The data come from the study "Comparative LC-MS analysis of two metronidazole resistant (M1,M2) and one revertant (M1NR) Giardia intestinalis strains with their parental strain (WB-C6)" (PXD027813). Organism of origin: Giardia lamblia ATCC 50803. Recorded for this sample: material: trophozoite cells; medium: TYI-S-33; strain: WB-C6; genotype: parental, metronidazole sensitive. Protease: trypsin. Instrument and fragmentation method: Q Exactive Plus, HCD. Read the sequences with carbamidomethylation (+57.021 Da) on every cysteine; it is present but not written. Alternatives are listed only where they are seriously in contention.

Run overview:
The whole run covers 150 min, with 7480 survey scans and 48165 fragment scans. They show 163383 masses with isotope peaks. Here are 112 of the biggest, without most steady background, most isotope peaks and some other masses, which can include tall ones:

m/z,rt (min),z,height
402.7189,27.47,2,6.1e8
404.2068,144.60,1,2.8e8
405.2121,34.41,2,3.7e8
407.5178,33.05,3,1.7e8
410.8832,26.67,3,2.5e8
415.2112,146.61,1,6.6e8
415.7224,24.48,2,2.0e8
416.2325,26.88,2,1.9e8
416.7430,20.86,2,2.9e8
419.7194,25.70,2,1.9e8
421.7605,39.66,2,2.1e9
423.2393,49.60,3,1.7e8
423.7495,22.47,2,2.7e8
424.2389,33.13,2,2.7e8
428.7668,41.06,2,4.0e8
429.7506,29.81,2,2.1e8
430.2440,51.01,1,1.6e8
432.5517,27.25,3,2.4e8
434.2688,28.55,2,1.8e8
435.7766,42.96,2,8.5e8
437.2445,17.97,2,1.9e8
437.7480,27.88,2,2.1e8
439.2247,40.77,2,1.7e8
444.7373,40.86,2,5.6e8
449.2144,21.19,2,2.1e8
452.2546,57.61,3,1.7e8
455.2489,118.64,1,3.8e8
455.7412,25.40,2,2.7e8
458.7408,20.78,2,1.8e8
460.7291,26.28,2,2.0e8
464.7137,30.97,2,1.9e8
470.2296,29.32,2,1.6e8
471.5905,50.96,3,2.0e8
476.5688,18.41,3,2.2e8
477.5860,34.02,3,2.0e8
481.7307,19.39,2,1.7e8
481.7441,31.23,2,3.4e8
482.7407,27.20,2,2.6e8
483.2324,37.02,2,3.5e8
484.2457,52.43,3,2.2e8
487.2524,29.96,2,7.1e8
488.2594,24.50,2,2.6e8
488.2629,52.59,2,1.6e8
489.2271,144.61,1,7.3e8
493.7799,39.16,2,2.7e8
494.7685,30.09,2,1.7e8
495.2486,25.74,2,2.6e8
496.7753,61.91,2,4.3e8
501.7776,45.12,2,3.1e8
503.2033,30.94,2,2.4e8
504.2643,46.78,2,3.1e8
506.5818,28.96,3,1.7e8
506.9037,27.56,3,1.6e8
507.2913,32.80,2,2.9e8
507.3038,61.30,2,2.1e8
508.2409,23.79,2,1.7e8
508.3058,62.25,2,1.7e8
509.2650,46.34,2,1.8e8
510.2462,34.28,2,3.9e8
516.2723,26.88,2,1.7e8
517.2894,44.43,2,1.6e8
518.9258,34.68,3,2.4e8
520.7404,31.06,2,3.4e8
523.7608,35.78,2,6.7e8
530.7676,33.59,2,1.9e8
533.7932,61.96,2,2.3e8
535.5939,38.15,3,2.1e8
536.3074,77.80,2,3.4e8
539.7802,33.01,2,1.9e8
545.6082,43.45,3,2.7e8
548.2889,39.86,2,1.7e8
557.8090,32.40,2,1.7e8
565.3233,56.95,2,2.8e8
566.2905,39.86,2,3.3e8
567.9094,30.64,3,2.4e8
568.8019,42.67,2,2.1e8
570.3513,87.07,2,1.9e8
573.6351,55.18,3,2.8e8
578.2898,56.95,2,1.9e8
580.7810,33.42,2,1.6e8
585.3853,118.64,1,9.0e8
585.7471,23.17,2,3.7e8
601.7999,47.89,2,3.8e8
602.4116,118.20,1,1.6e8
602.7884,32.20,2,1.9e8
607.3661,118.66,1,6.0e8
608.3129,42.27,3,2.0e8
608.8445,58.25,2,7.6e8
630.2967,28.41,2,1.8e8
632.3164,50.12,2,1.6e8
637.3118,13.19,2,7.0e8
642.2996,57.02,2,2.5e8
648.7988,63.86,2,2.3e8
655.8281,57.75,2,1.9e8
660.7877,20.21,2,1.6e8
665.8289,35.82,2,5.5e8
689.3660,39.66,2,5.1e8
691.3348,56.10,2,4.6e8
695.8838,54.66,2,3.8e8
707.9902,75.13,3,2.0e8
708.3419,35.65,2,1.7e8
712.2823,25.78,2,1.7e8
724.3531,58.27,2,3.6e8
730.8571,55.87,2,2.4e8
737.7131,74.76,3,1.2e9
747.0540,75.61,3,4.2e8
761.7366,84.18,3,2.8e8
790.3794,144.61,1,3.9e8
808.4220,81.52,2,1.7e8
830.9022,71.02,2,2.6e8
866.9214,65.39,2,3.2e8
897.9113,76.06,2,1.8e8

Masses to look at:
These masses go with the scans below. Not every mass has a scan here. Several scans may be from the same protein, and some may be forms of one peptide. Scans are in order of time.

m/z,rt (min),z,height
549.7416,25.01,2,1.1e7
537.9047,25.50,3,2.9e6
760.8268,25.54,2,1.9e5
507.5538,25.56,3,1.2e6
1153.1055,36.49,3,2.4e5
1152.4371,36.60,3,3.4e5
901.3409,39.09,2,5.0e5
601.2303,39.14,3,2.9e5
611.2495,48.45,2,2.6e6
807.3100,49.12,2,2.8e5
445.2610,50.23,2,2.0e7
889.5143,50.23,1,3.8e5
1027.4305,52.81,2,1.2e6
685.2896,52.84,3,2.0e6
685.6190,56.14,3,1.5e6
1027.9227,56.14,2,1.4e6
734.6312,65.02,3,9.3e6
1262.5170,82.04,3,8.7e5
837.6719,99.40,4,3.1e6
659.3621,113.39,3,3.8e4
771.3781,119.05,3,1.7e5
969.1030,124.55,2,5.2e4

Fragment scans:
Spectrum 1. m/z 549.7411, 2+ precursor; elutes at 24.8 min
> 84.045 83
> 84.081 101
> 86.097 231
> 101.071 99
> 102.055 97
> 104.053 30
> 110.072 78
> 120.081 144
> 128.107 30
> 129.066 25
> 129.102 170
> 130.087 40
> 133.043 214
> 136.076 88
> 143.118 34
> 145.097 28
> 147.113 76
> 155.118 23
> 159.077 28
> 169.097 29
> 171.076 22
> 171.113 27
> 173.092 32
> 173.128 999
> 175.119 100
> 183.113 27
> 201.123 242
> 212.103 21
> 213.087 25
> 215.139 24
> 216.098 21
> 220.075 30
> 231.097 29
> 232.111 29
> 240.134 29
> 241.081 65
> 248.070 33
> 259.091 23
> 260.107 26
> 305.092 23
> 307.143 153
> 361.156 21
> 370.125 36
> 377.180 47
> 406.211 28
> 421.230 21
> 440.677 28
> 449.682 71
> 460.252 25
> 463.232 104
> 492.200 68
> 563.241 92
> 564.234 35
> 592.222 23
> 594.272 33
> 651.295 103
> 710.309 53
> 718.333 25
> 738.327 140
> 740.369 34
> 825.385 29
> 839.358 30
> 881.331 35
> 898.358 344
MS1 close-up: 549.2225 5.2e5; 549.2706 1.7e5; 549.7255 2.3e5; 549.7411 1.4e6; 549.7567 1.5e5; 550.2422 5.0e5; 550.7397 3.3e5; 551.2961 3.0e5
Identified fragments: 147.11 = y1 +K, 307.14 = y2 +C, 406.21 = y3 +V, 463.23 = y4 +G, 594.27 = y5 +M, 651.30 = y6 +G, 738.33 = y7 +S, 898.36 = y8 +C, 449.68 = y8^2, 201.12 = b2 +TV, 361.16 = b3 +C, 129.10 = y1-H2O, 130.09 = y1-NH3, 881.33 = y8-NH3, 440.68 = y8-H2O^2, 183.11 = b2-H2O, 173.13 = a2, 220.08 = internal CS-CO, 232.11 = internal VC-CO, 248.07 = internal CS, 260.11 = internal VC, 305.09 = internal CSG, 84.08 = immonium K-NH3, 104.05 = immonium M, 133.04 = immonium C(cam)
Sequence: TVCSGMGVCK
P(correct): 99%

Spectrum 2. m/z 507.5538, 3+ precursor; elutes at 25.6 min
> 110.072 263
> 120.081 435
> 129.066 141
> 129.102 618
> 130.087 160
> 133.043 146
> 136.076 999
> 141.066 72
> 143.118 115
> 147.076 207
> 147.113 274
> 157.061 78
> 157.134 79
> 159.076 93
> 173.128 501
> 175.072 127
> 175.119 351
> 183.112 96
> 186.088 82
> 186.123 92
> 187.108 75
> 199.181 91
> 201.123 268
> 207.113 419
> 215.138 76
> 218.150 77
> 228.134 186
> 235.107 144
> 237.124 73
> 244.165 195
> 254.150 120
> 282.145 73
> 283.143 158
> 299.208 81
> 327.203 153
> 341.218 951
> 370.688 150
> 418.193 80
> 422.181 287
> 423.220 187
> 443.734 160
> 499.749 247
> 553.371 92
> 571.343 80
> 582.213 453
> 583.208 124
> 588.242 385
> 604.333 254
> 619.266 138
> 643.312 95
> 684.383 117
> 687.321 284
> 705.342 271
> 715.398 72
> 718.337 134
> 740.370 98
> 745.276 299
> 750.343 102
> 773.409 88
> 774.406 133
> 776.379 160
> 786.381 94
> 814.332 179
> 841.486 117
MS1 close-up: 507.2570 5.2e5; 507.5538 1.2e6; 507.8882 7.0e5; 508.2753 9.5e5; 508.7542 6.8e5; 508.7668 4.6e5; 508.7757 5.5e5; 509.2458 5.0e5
Identified fragments: 175.12 = y1 +R, 422.18 = y3 +SC, 582.21 = y4 +C, 745.28 = y5 +Y, 418.19 = b4, 705.34 = b7 +ISS, 776.38 = b8 +A, 133.04 = immonium C(cam), 136.08 = immonium Y
Sequence: KDSSISSAYCSCR
P(correct): 99%

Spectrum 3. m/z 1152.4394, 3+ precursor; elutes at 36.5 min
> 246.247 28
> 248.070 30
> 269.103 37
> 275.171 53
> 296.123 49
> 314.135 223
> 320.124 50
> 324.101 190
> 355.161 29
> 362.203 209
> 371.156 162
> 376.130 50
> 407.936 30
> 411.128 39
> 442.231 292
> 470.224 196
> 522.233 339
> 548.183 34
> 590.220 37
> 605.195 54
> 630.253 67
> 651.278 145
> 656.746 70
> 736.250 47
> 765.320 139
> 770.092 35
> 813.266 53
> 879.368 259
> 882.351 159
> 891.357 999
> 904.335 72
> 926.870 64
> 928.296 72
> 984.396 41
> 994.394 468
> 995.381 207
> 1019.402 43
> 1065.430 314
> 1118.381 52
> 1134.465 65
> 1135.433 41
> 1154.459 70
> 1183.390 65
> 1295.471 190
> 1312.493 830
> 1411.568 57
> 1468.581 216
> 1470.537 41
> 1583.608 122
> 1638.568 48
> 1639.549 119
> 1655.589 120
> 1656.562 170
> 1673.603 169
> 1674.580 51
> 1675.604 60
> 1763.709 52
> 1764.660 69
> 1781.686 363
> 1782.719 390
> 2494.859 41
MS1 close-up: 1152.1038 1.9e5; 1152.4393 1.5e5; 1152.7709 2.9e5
Identified fragments: 275.17 = y2 +QK, 362.20 = y3 +S, 522.23 = y4 +C, 651.28 = y5 +E, 765.32 = y6 +N, 879.37 = y7 +N, 994.39 = y8 +D, 1065.43 = y9 +A, 1312.49 = y11 +CS, 656.75 = y11^2, 1411.57 = y12 +V, 1468.58 = y13 +G, 1583.61 = y14 +D, 1781.69 = y16 +PT, 891.36 = y16^2, 926.87 = y17^2 +A, 324.10 = b2 +YC, 411.13 = b3 +S, 813.27 = b6 +QCN, 928.30 = b7 +D, 1673.60 = b16, 1134.47 = y10-H2O, 1135.43 = y10-NH3, 1295.47 = y11-NH3, 1763.71 = y16-H2O, 1764.66 = y16-NH3, 882.35 = y16-H2O^2, 1183.39 = b10-NH3, 1655.59 = b16-H2O, 1656.56 = b16-NH3, 248.07 = internal CS, 296.12 = internal PTD-H2O, 314.14 = internal PTD, 371.16 = internal PTDG, 376.13 = internal CSQ, 470.22 = internal PTDGV, 630.25 = internal PTDGVC
Sequence: YCSQCNDTGNSNSGGAPTDGVCSADNNECSQK with an M+1 precursor
P(correct): 95%

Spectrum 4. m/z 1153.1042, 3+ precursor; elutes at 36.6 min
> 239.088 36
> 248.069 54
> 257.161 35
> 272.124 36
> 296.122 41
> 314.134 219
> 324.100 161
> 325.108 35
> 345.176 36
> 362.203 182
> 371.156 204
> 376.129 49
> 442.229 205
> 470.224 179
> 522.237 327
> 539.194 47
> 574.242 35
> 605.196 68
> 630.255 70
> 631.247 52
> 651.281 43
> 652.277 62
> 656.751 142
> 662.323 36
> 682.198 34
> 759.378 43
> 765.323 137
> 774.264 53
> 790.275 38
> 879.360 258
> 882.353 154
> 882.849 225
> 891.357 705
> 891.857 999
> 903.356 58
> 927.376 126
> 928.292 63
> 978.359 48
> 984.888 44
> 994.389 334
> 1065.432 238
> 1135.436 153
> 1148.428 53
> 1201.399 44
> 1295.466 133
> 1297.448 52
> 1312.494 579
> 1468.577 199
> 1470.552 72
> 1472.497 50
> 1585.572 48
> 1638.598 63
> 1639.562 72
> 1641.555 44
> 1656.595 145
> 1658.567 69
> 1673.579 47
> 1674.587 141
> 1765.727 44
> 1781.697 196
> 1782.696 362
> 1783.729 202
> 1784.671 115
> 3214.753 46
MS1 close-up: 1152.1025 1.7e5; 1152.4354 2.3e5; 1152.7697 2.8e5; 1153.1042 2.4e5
Identified fragments: 362.20 = y3 +SQK, 522.24 = y4 +C, 651.28 = y5 +E, 765.32 = y6 +N, 879.36 = y7 +N, 994.39 = y8 +D, 1065.43 = y9 +A, 1312.49 = y11 +CS, 656.75 = y11^2, 1468.58 = y13 +GV, 1781.70 = y16 +PTD, 891.36 = y16^2, 324.10 = b2 +YC, 539.19 = b4 +SQ, 928.29 = b7 +CND, 1673.58 = b16, 257.16 = y2-H2O, 345.18 = y3-NH3, 1135.44 = y10-NH3, 1295.47 = y11-NH3, 882.35 = y16-H2O^2, 882.85 = y16-NH3^2, 682.20 = b5-NH3, 1656.60 = b16-NH3, 248.07 = internal CS, 272.12 = internal DGV, 296.12 = internal PTD-H2O, 314.13 = internal PTD, 371.16 = internal PTDG, 376.13 = internal CSQ, 470.22 = internal PTDGV, 630.26 = internal PTDGVC, 891.86 = y16^2 13C, 1674.59 = b16 13C, 1782.70 = y16 13C
Sequence: YCSQCNDTGNSNSGGAPTDGVCSADNNECSQK with an M+3 precursor
P(correct): 85%
Next best: something unlisted, 15%

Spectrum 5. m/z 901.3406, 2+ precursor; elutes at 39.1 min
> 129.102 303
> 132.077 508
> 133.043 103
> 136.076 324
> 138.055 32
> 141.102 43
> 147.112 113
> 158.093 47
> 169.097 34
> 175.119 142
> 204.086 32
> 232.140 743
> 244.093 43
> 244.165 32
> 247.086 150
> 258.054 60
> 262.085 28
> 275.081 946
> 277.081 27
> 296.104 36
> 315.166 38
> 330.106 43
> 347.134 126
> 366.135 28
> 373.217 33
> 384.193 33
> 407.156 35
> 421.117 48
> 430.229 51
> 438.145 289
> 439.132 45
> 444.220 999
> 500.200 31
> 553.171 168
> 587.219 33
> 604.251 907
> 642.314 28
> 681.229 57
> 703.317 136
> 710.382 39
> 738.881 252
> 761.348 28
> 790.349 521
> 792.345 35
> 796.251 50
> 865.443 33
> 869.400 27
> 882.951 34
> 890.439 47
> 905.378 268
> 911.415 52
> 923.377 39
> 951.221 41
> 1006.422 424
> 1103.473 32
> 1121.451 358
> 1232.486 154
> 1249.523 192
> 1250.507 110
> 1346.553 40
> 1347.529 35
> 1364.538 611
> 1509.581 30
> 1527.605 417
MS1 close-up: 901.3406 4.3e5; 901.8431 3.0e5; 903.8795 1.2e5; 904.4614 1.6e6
Identified fragments: 175.12 = y1 +R, 232.14 = y2 +G, 444.22 = y4 +PD, 604.25 = y5 +C, 703.32 = y6 +V, 790.35 = y7 +S, 905.38 = y8 +D, 1006.42 = y9 +T, 1121.45 = y10 +D, 1364.54 = y12 +DQ, 1527.61 = y13 +Y, 275.08 = b2 +NC, 438.15 = b3 +Y, 553.17 = b4 +D, 681.23 = b5 +Q, 796.25 = b6 +D, 158.09 = y1-NH3, 587.22 = y5-NH3, 1232.49 = y11-NH3, 1509.58 = y13-H2O, 258.05 = b2-NH3, 421.12 = b3-NH3, 247.09 = a2, 244.09 = internal DQ, 407.16 = internal YDQ, 133.04 = immonium C(cam), 136.08 = immonium Y
Sequence: NCYDQDTDSVCPDGR
P(correct): 99%

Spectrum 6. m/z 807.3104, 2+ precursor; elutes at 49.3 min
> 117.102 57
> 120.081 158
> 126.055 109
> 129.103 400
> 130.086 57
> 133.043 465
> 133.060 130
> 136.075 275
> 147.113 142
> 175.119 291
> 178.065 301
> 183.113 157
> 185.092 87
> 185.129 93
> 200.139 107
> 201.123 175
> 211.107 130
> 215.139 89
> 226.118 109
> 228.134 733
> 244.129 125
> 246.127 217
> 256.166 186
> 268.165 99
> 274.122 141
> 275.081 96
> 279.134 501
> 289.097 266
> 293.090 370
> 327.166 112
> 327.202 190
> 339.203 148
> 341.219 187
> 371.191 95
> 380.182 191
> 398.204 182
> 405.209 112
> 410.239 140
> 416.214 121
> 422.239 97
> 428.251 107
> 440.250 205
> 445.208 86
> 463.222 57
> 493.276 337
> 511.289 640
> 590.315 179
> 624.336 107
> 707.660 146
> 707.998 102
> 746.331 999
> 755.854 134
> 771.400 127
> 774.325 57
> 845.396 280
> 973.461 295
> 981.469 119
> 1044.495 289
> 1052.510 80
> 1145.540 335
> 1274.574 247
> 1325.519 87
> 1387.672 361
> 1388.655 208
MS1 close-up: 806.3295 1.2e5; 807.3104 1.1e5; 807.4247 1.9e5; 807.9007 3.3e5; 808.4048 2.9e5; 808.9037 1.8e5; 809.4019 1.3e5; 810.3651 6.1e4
Identified fragments: 133.06 = y1 +N, 293.09 = y2 +C, 774.33 = y7, 1325.52 = y11, 289.10 = b2 +CQ, 275.08 = y2-H2O, 133.04 = a1, 136.08 = immonium Y
Sequence: CQCDYLHSGSLCN
P(correct): 50%
Next best: something unlisted, 50%

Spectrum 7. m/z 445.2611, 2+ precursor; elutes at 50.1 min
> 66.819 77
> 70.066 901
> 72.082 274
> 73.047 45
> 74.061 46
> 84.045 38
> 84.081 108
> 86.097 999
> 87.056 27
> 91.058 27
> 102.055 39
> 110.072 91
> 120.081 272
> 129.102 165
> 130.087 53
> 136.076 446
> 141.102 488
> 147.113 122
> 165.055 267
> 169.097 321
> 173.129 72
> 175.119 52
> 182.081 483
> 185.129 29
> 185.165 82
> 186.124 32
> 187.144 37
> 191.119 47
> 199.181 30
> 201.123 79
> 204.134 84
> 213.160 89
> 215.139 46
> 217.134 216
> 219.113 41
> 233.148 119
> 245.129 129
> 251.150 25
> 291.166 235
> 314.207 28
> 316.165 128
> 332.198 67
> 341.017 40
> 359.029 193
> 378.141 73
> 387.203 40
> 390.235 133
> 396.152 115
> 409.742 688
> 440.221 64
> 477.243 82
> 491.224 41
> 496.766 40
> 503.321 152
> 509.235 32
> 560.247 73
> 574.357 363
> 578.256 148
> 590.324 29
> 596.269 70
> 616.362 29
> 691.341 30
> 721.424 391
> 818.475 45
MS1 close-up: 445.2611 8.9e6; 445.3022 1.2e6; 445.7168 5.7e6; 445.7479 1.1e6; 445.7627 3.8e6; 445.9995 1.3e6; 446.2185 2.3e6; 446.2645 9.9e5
Identified fragments: 147.11 = y1 +K, 204.13 = y2 +G, 291.17 = y3 +S, 390.24 = y4 +V, 503.32 = y5 +L, 574.36 = y6 +A, 721.42 = y7 +F, 818.48 = y8 +P, 409.74 = y8^2, 169.10 = b2 +AP, 316.17 = b3 +F, 387.20 = b4 +A, 129.10 = y1-H2O, 130.09 = y1-NH3, 186.12 = y2-H2O, 141.10 = a2, 185.13 = internal AL, 185.17 = internal LV-CO, 191.12 = internal FA-CO, 213.16 = internal LV, 217.13 = internal PF-CO, 219.11 = internal FA, 245.13 = internal PF, 332.20 = internal FAL, 70.07 = immonium P, 72.08 = immonium V, 84.08 = immonium K-NH3, 86.10 = immonium L/I, 120.08 = immonium F
Sequence: APFALVSGK
P(correct): 99%

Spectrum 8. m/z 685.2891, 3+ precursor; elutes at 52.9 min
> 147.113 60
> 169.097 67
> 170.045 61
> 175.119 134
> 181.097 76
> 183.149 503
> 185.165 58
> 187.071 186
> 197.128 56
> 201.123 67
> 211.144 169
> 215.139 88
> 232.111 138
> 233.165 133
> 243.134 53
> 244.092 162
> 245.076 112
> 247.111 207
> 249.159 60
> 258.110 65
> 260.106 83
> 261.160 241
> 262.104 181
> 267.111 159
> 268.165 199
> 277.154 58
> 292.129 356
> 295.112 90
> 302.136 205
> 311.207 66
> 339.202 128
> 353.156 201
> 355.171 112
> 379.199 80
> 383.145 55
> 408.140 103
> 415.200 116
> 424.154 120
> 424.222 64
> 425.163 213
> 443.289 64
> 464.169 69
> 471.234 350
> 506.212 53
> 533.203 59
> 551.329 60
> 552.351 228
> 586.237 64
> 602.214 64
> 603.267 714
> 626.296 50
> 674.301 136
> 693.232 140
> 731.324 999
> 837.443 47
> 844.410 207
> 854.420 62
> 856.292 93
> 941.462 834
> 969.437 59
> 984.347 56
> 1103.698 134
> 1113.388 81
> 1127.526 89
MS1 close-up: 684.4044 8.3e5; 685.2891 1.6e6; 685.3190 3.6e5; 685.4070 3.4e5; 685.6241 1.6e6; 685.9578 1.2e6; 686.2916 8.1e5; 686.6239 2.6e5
Identified fragments: 175.12 = y1 +R, 506.21 = y4 +CNG, 603.27 = y5 +P, 302.14 = y5^2, 674.30 = y6 +A, 731.32 = y7 +G, 844.41 = y8 +I, 941.46 = y9 +P, 471.23 = y9^2, 1127.53 = y11 +GE, 260.11 = b2 +CV, 533.20 = b5 +SAD, 693.23 = b6 +C, 856.29 = b7 +Y, 984.35 = b9 +AG, 1113.39 = b10 +E, 586.24 = y5-NH3, 232.11 = a2, 169.10 = internal AP, 183.15 = internal PI-CO, 187.07 = internal AD, 211.14 = internal PI, 258.11 = internal AGE, 268.17 = internal PIG, 292.13 = internal YAG, 339.20 = internal PIGA
Sequence: CVSADCYAGEPIGAPCNGR
P(correct): 99%

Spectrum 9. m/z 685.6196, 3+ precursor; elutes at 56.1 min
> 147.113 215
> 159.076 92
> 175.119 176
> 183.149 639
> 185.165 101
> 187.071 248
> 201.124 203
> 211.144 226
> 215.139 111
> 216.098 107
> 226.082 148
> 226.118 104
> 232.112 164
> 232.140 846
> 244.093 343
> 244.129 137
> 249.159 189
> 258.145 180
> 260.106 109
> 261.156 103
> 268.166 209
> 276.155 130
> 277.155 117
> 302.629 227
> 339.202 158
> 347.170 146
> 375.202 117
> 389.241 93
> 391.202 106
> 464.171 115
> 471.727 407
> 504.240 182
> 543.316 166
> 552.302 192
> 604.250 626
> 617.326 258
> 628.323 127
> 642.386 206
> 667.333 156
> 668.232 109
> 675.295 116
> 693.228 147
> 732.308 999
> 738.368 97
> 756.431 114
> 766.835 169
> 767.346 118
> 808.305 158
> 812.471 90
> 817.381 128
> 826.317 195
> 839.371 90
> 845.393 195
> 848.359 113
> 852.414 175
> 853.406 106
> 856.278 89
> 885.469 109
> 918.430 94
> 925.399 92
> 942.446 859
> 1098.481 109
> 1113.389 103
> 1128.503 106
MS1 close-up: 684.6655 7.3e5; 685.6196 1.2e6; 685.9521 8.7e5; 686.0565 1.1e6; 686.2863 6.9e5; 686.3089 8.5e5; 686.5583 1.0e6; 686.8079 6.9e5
Compared with scan 8, the neutral mass is about 0.99 Da heavier. Shared peaks include that scan's b2, b6, b10 and y1. Shifted by that mass, divided by the ion's charge: scan 8's y5 to 604.25, y5^2 to 302.63, y7 to 732.31, y8 to 845.39, y9 to 942.45.
Identified fragments: 175.12 = y1 +R, 232.14 = y2 +G, 347.17 = y3 +N(deam), 604.25 = y5 +PC, 302.63 = y5^2, 732.31 = y7 +GA, 845.39 = y8 +I, 942.45 = y9 +P, 471.73 = y9^2, 1128.50 = y11 +GE, 260.11 = b2 +CV, 693.23 = b6, 1113.39 = b10, 232.11 = a2, 159.08 = internal SA, 183.15 = internal PI-CO, 187.07 = internal AD, 211.14 = internal PI, 226.12 = internal GAP, 258.15 = internal VSA, 268.17 = internal PIG, 339.20 = internal PIGA
Sequence: CVSADCYAGEPIGAPCN(deam)GR
P(correct): 99%

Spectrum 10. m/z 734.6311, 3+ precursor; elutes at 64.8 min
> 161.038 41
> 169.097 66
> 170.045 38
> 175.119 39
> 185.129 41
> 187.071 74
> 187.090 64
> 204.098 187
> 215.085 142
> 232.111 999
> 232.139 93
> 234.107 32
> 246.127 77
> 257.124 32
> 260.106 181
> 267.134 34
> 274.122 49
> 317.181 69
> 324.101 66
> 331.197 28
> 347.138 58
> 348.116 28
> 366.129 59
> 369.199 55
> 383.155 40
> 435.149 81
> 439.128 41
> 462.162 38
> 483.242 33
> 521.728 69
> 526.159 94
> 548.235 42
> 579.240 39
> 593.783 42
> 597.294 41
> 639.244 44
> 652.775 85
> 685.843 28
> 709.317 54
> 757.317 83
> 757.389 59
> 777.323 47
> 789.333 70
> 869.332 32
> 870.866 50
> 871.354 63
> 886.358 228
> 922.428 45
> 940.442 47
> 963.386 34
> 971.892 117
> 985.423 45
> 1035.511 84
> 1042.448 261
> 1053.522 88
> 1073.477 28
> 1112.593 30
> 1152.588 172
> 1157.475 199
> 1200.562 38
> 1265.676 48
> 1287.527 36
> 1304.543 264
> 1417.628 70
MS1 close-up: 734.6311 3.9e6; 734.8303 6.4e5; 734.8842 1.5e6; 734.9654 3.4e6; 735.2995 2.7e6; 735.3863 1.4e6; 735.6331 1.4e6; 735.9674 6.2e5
Identified fragments: 175.12 = y1 +R, 232.14 = y2 +G, 369.20 = y3 +H, 483.24 = y4 +N, 757.32 = y6 +CN, 886.36 = y7 +E, 985.42 = y8 +V, 1042.45 = y9 +G, 521.73 = y9^2, 1157.48 = y10 +D, 579.24 = y10^2, 1304.54 = y11 +F, 652.78 = y11^2, 1417.63 = y12 +I, 709.32 = y12^2, 789.33 = y13^2 +C, 870.87 = y14^2 +Y, 971.89 = y16^2 +SD, 260.11 = b2 +CV, 347.14 = b3 +S, 462.16 = b4 +D, 869.33 = y7-NH3, 1287.53 = y11-NH3, 963.39 = y16-NH3^2, 232.11 = a2, 246.13 = internal CI-CO, 274.12 = internal CI, 324.10 = internal YC, 348.12 = internal SDY-H2O, 366.13 = internal SDY, 439.13 = internal DYC, 526.16 = internal SDYC
Sequence: CVSDYCIFDGVECNNHGR
P(correct): 99%

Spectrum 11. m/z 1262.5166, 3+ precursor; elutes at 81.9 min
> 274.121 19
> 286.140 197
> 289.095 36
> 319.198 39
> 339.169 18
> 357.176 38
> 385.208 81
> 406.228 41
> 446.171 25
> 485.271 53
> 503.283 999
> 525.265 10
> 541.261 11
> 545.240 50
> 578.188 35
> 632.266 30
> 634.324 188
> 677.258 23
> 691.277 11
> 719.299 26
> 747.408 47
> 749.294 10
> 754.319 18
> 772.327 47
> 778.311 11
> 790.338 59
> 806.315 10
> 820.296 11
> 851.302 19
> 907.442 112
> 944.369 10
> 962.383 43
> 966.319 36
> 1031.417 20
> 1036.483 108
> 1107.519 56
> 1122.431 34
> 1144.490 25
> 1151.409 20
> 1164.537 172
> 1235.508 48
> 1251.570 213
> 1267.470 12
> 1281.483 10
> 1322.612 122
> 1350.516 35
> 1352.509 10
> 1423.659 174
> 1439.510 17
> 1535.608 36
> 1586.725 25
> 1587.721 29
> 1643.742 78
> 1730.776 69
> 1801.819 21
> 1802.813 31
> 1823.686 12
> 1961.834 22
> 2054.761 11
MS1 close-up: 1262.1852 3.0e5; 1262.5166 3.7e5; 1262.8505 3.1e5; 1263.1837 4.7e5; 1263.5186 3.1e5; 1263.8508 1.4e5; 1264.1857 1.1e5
Identified fragments: 319.20 = y3 +ATK, 406.23 = y4 +S, 503.28 = y5 +P, 634.32 = y6 +M, 747.41 = y7 +L, 907.44 = y8 +C, 1036.48 = y9 +E, 1107.52 = y10 +A, 1164.54 = y11 +G, 1251.57 = y12 +S, 1322.61 = y13 +A, 1423.66 = y14 +T, 1586.73 = y15 +Y, 1643.74 = y16 +G, 1730.78 = y17 +S, 1801.82 = y18 +A, 1961.83 = y19 +C, 286.14 = b3 +DGL, 385.21 = b4 +V, 545.24 = b5 +C, 632.27 = b6 +S, 719.30 = b7 +S, 790.34 = b8 +A, 962.38 = b10 +GD, 1122.43 = b11 +C, 1235.51 = b12 +I, 1350.52 = b13 +D, 1535.61 = b15 +GQ, 1823.69 = b17 +CQ, 2054.76 = b19 +CA, 485.27 = y5-H2O, 772.33 = b8-H2O, 944.37 = b10-H2O, 274.12 = internal CI, 289.10 = internal QC, 357.18 = internal PSAT, 446.17 = internal GDCI, 1587.72 = y15 13C, 1802.81 = y18 13C
Sequence: DGLVCSSAGDCIDGQCQCASGYTASGAECLMPSATK with an M+1 precursor
P(correct): 99%

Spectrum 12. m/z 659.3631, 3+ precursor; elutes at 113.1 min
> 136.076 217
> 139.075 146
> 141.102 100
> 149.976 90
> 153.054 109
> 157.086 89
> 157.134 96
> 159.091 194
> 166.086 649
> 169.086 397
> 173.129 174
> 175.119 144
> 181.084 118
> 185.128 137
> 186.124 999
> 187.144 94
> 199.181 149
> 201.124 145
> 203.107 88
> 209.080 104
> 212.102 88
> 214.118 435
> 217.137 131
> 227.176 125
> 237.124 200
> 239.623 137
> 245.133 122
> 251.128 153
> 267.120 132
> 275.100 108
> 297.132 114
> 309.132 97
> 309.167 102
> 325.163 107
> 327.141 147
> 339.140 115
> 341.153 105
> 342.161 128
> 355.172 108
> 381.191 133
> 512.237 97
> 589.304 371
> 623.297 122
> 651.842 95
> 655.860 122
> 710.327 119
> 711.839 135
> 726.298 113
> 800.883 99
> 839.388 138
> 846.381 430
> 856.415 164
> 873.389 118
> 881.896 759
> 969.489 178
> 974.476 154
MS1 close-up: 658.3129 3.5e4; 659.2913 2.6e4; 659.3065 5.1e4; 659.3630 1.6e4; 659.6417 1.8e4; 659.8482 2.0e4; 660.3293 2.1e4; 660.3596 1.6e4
Identified fragments: nothing assigned
Sequence: no peptide assigned

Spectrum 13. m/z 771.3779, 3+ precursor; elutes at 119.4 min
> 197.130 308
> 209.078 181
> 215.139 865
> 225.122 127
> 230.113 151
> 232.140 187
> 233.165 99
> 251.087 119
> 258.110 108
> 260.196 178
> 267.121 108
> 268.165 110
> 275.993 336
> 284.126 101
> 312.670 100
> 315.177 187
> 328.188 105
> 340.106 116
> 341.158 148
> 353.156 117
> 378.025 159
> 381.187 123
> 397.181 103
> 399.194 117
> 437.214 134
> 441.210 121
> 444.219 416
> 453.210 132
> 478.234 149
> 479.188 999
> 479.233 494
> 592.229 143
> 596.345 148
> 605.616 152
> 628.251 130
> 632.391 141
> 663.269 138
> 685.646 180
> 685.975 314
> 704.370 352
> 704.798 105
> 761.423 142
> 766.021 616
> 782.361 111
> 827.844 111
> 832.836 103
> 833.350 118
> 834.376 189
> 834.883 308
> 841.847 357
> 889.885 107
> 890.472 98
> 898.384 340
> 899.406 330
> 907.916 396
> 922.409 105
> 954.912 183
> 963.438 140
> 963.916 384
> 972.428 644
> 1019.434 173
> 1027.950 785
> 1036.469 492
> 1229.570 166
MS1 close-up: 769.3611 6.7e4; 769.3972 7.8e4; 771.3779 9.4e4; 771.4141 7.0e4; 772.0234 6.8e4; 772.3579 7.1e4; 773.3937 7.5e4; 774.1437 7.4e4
Identified fragments: nothing assigned
Sequence: unassigned

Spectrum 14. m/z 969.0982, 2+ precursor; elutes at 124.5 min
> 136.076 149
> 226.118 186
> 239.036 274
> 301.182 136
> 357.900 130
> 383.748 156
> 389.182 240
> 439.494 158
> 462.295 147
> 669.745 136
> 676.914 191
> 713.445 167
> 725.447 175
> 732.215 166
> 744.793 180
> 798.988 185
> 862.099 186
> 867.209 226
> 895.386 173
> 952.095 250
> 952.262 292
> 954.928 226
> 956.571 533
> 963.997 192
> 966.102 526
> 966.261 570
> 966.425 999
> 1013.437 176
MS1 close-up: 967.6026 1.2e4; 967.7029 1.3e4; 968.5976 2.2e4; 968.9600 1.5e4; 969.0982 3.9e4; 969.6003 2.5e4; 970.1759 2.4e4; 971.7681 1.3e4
Identified fragments: nothing assigned
Sequence: no peptide assigned

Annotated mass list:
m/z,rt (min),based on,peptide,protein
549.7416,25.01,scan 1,TVCSGMGVCK,High cysteine membrane protein Group 2 (A8B2I7)
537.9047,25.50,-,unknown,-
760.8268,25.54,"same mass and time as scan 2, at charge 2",KDSSISSAYCSCR,High cysteine membrane protein Group 2 (A8B2I7)
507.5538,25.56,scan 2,KDSSISSAYCSCR,High cysteine membrane protein Group 2 (A8B2I7)
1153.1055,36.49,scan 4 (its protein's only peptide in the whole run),YCSQCNDTGNSNSGGAPTDGVCSADNNECSQK with an M+3 precursor,VSP (A8BBH5) (rests on one peptide)
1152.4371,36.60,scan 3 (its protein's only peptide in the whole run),YCSQCNDTGNSNSGGAPTDGVCSADNNECSQK with an M+1 precursor,VSP (A8BBH5) (rests on one peptide)
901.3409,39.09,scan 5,NCYDQDTDSVCPDGR,High cysteine membrane protein Group 2 (A8B2I7)
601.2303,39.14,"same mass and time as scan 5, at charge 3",NCYDQDTDSVCPDGR,High cysteine membrane protein Group 2 (A8B2I7)
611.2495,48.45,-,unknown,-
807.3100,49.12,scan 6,CQCDYLHSGSLCN (uncertain),"High cysteine membrane protein Group 2 (A8B2I7), if the peptide is right"
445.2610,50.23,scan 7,APFALVSGK,High cysteine membrane protein Group 2 (A8B2I7)
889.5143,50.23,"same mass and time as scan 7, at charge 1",APFALVSGK,High cysteine membrane protein Group 2 (A8B2I7)
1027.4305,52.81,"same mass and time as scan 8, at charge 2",CVSADCYAGEPIGAPCNGR,High cysteine membrane protein Group 2 (A8B2I7)
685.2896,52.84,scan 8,CVSADCYAGEPIGAPCNGR,High cysteine membrane protein Group 2 (A8B2I7)
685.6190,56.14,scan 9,CVSADCYAGEPIGAPCN(deam)GR,High cysteine membrane protein Group 2 (A8B2I7)
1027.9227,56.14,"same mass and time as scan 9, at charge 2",CVSADCYAGEPIGAPCN(deam)GR,High cysteine membrane protein Group 2 (A8B2I7)
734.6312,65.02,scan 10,CVSDYCIFDGVECNNHGR,High cysteine membrane protein Group 2 (A8B2I7)
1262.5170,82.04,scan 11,DGLVCSSAGDCIDGQCQCASGYTASGAECLMPSATK with an M+1 precursor,High cysteine membrane protein Group 2 (A8B2I7)
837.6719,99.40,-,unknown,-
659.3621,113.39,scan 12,unknown,-
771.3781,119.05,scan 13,unknown,-
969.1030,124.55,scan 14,unknown,-

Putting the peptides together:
- Scans 1, 2, 5, 7, 8, 9, 10 and 11: 7 peptides of High cysteine membrane protein Group 2 (GL50803_0024880, A8B2I7). These scans cover residues 574-591, 620-634, 725-775 and 829-864 of its 942 residues. Scan 6 may belong here too.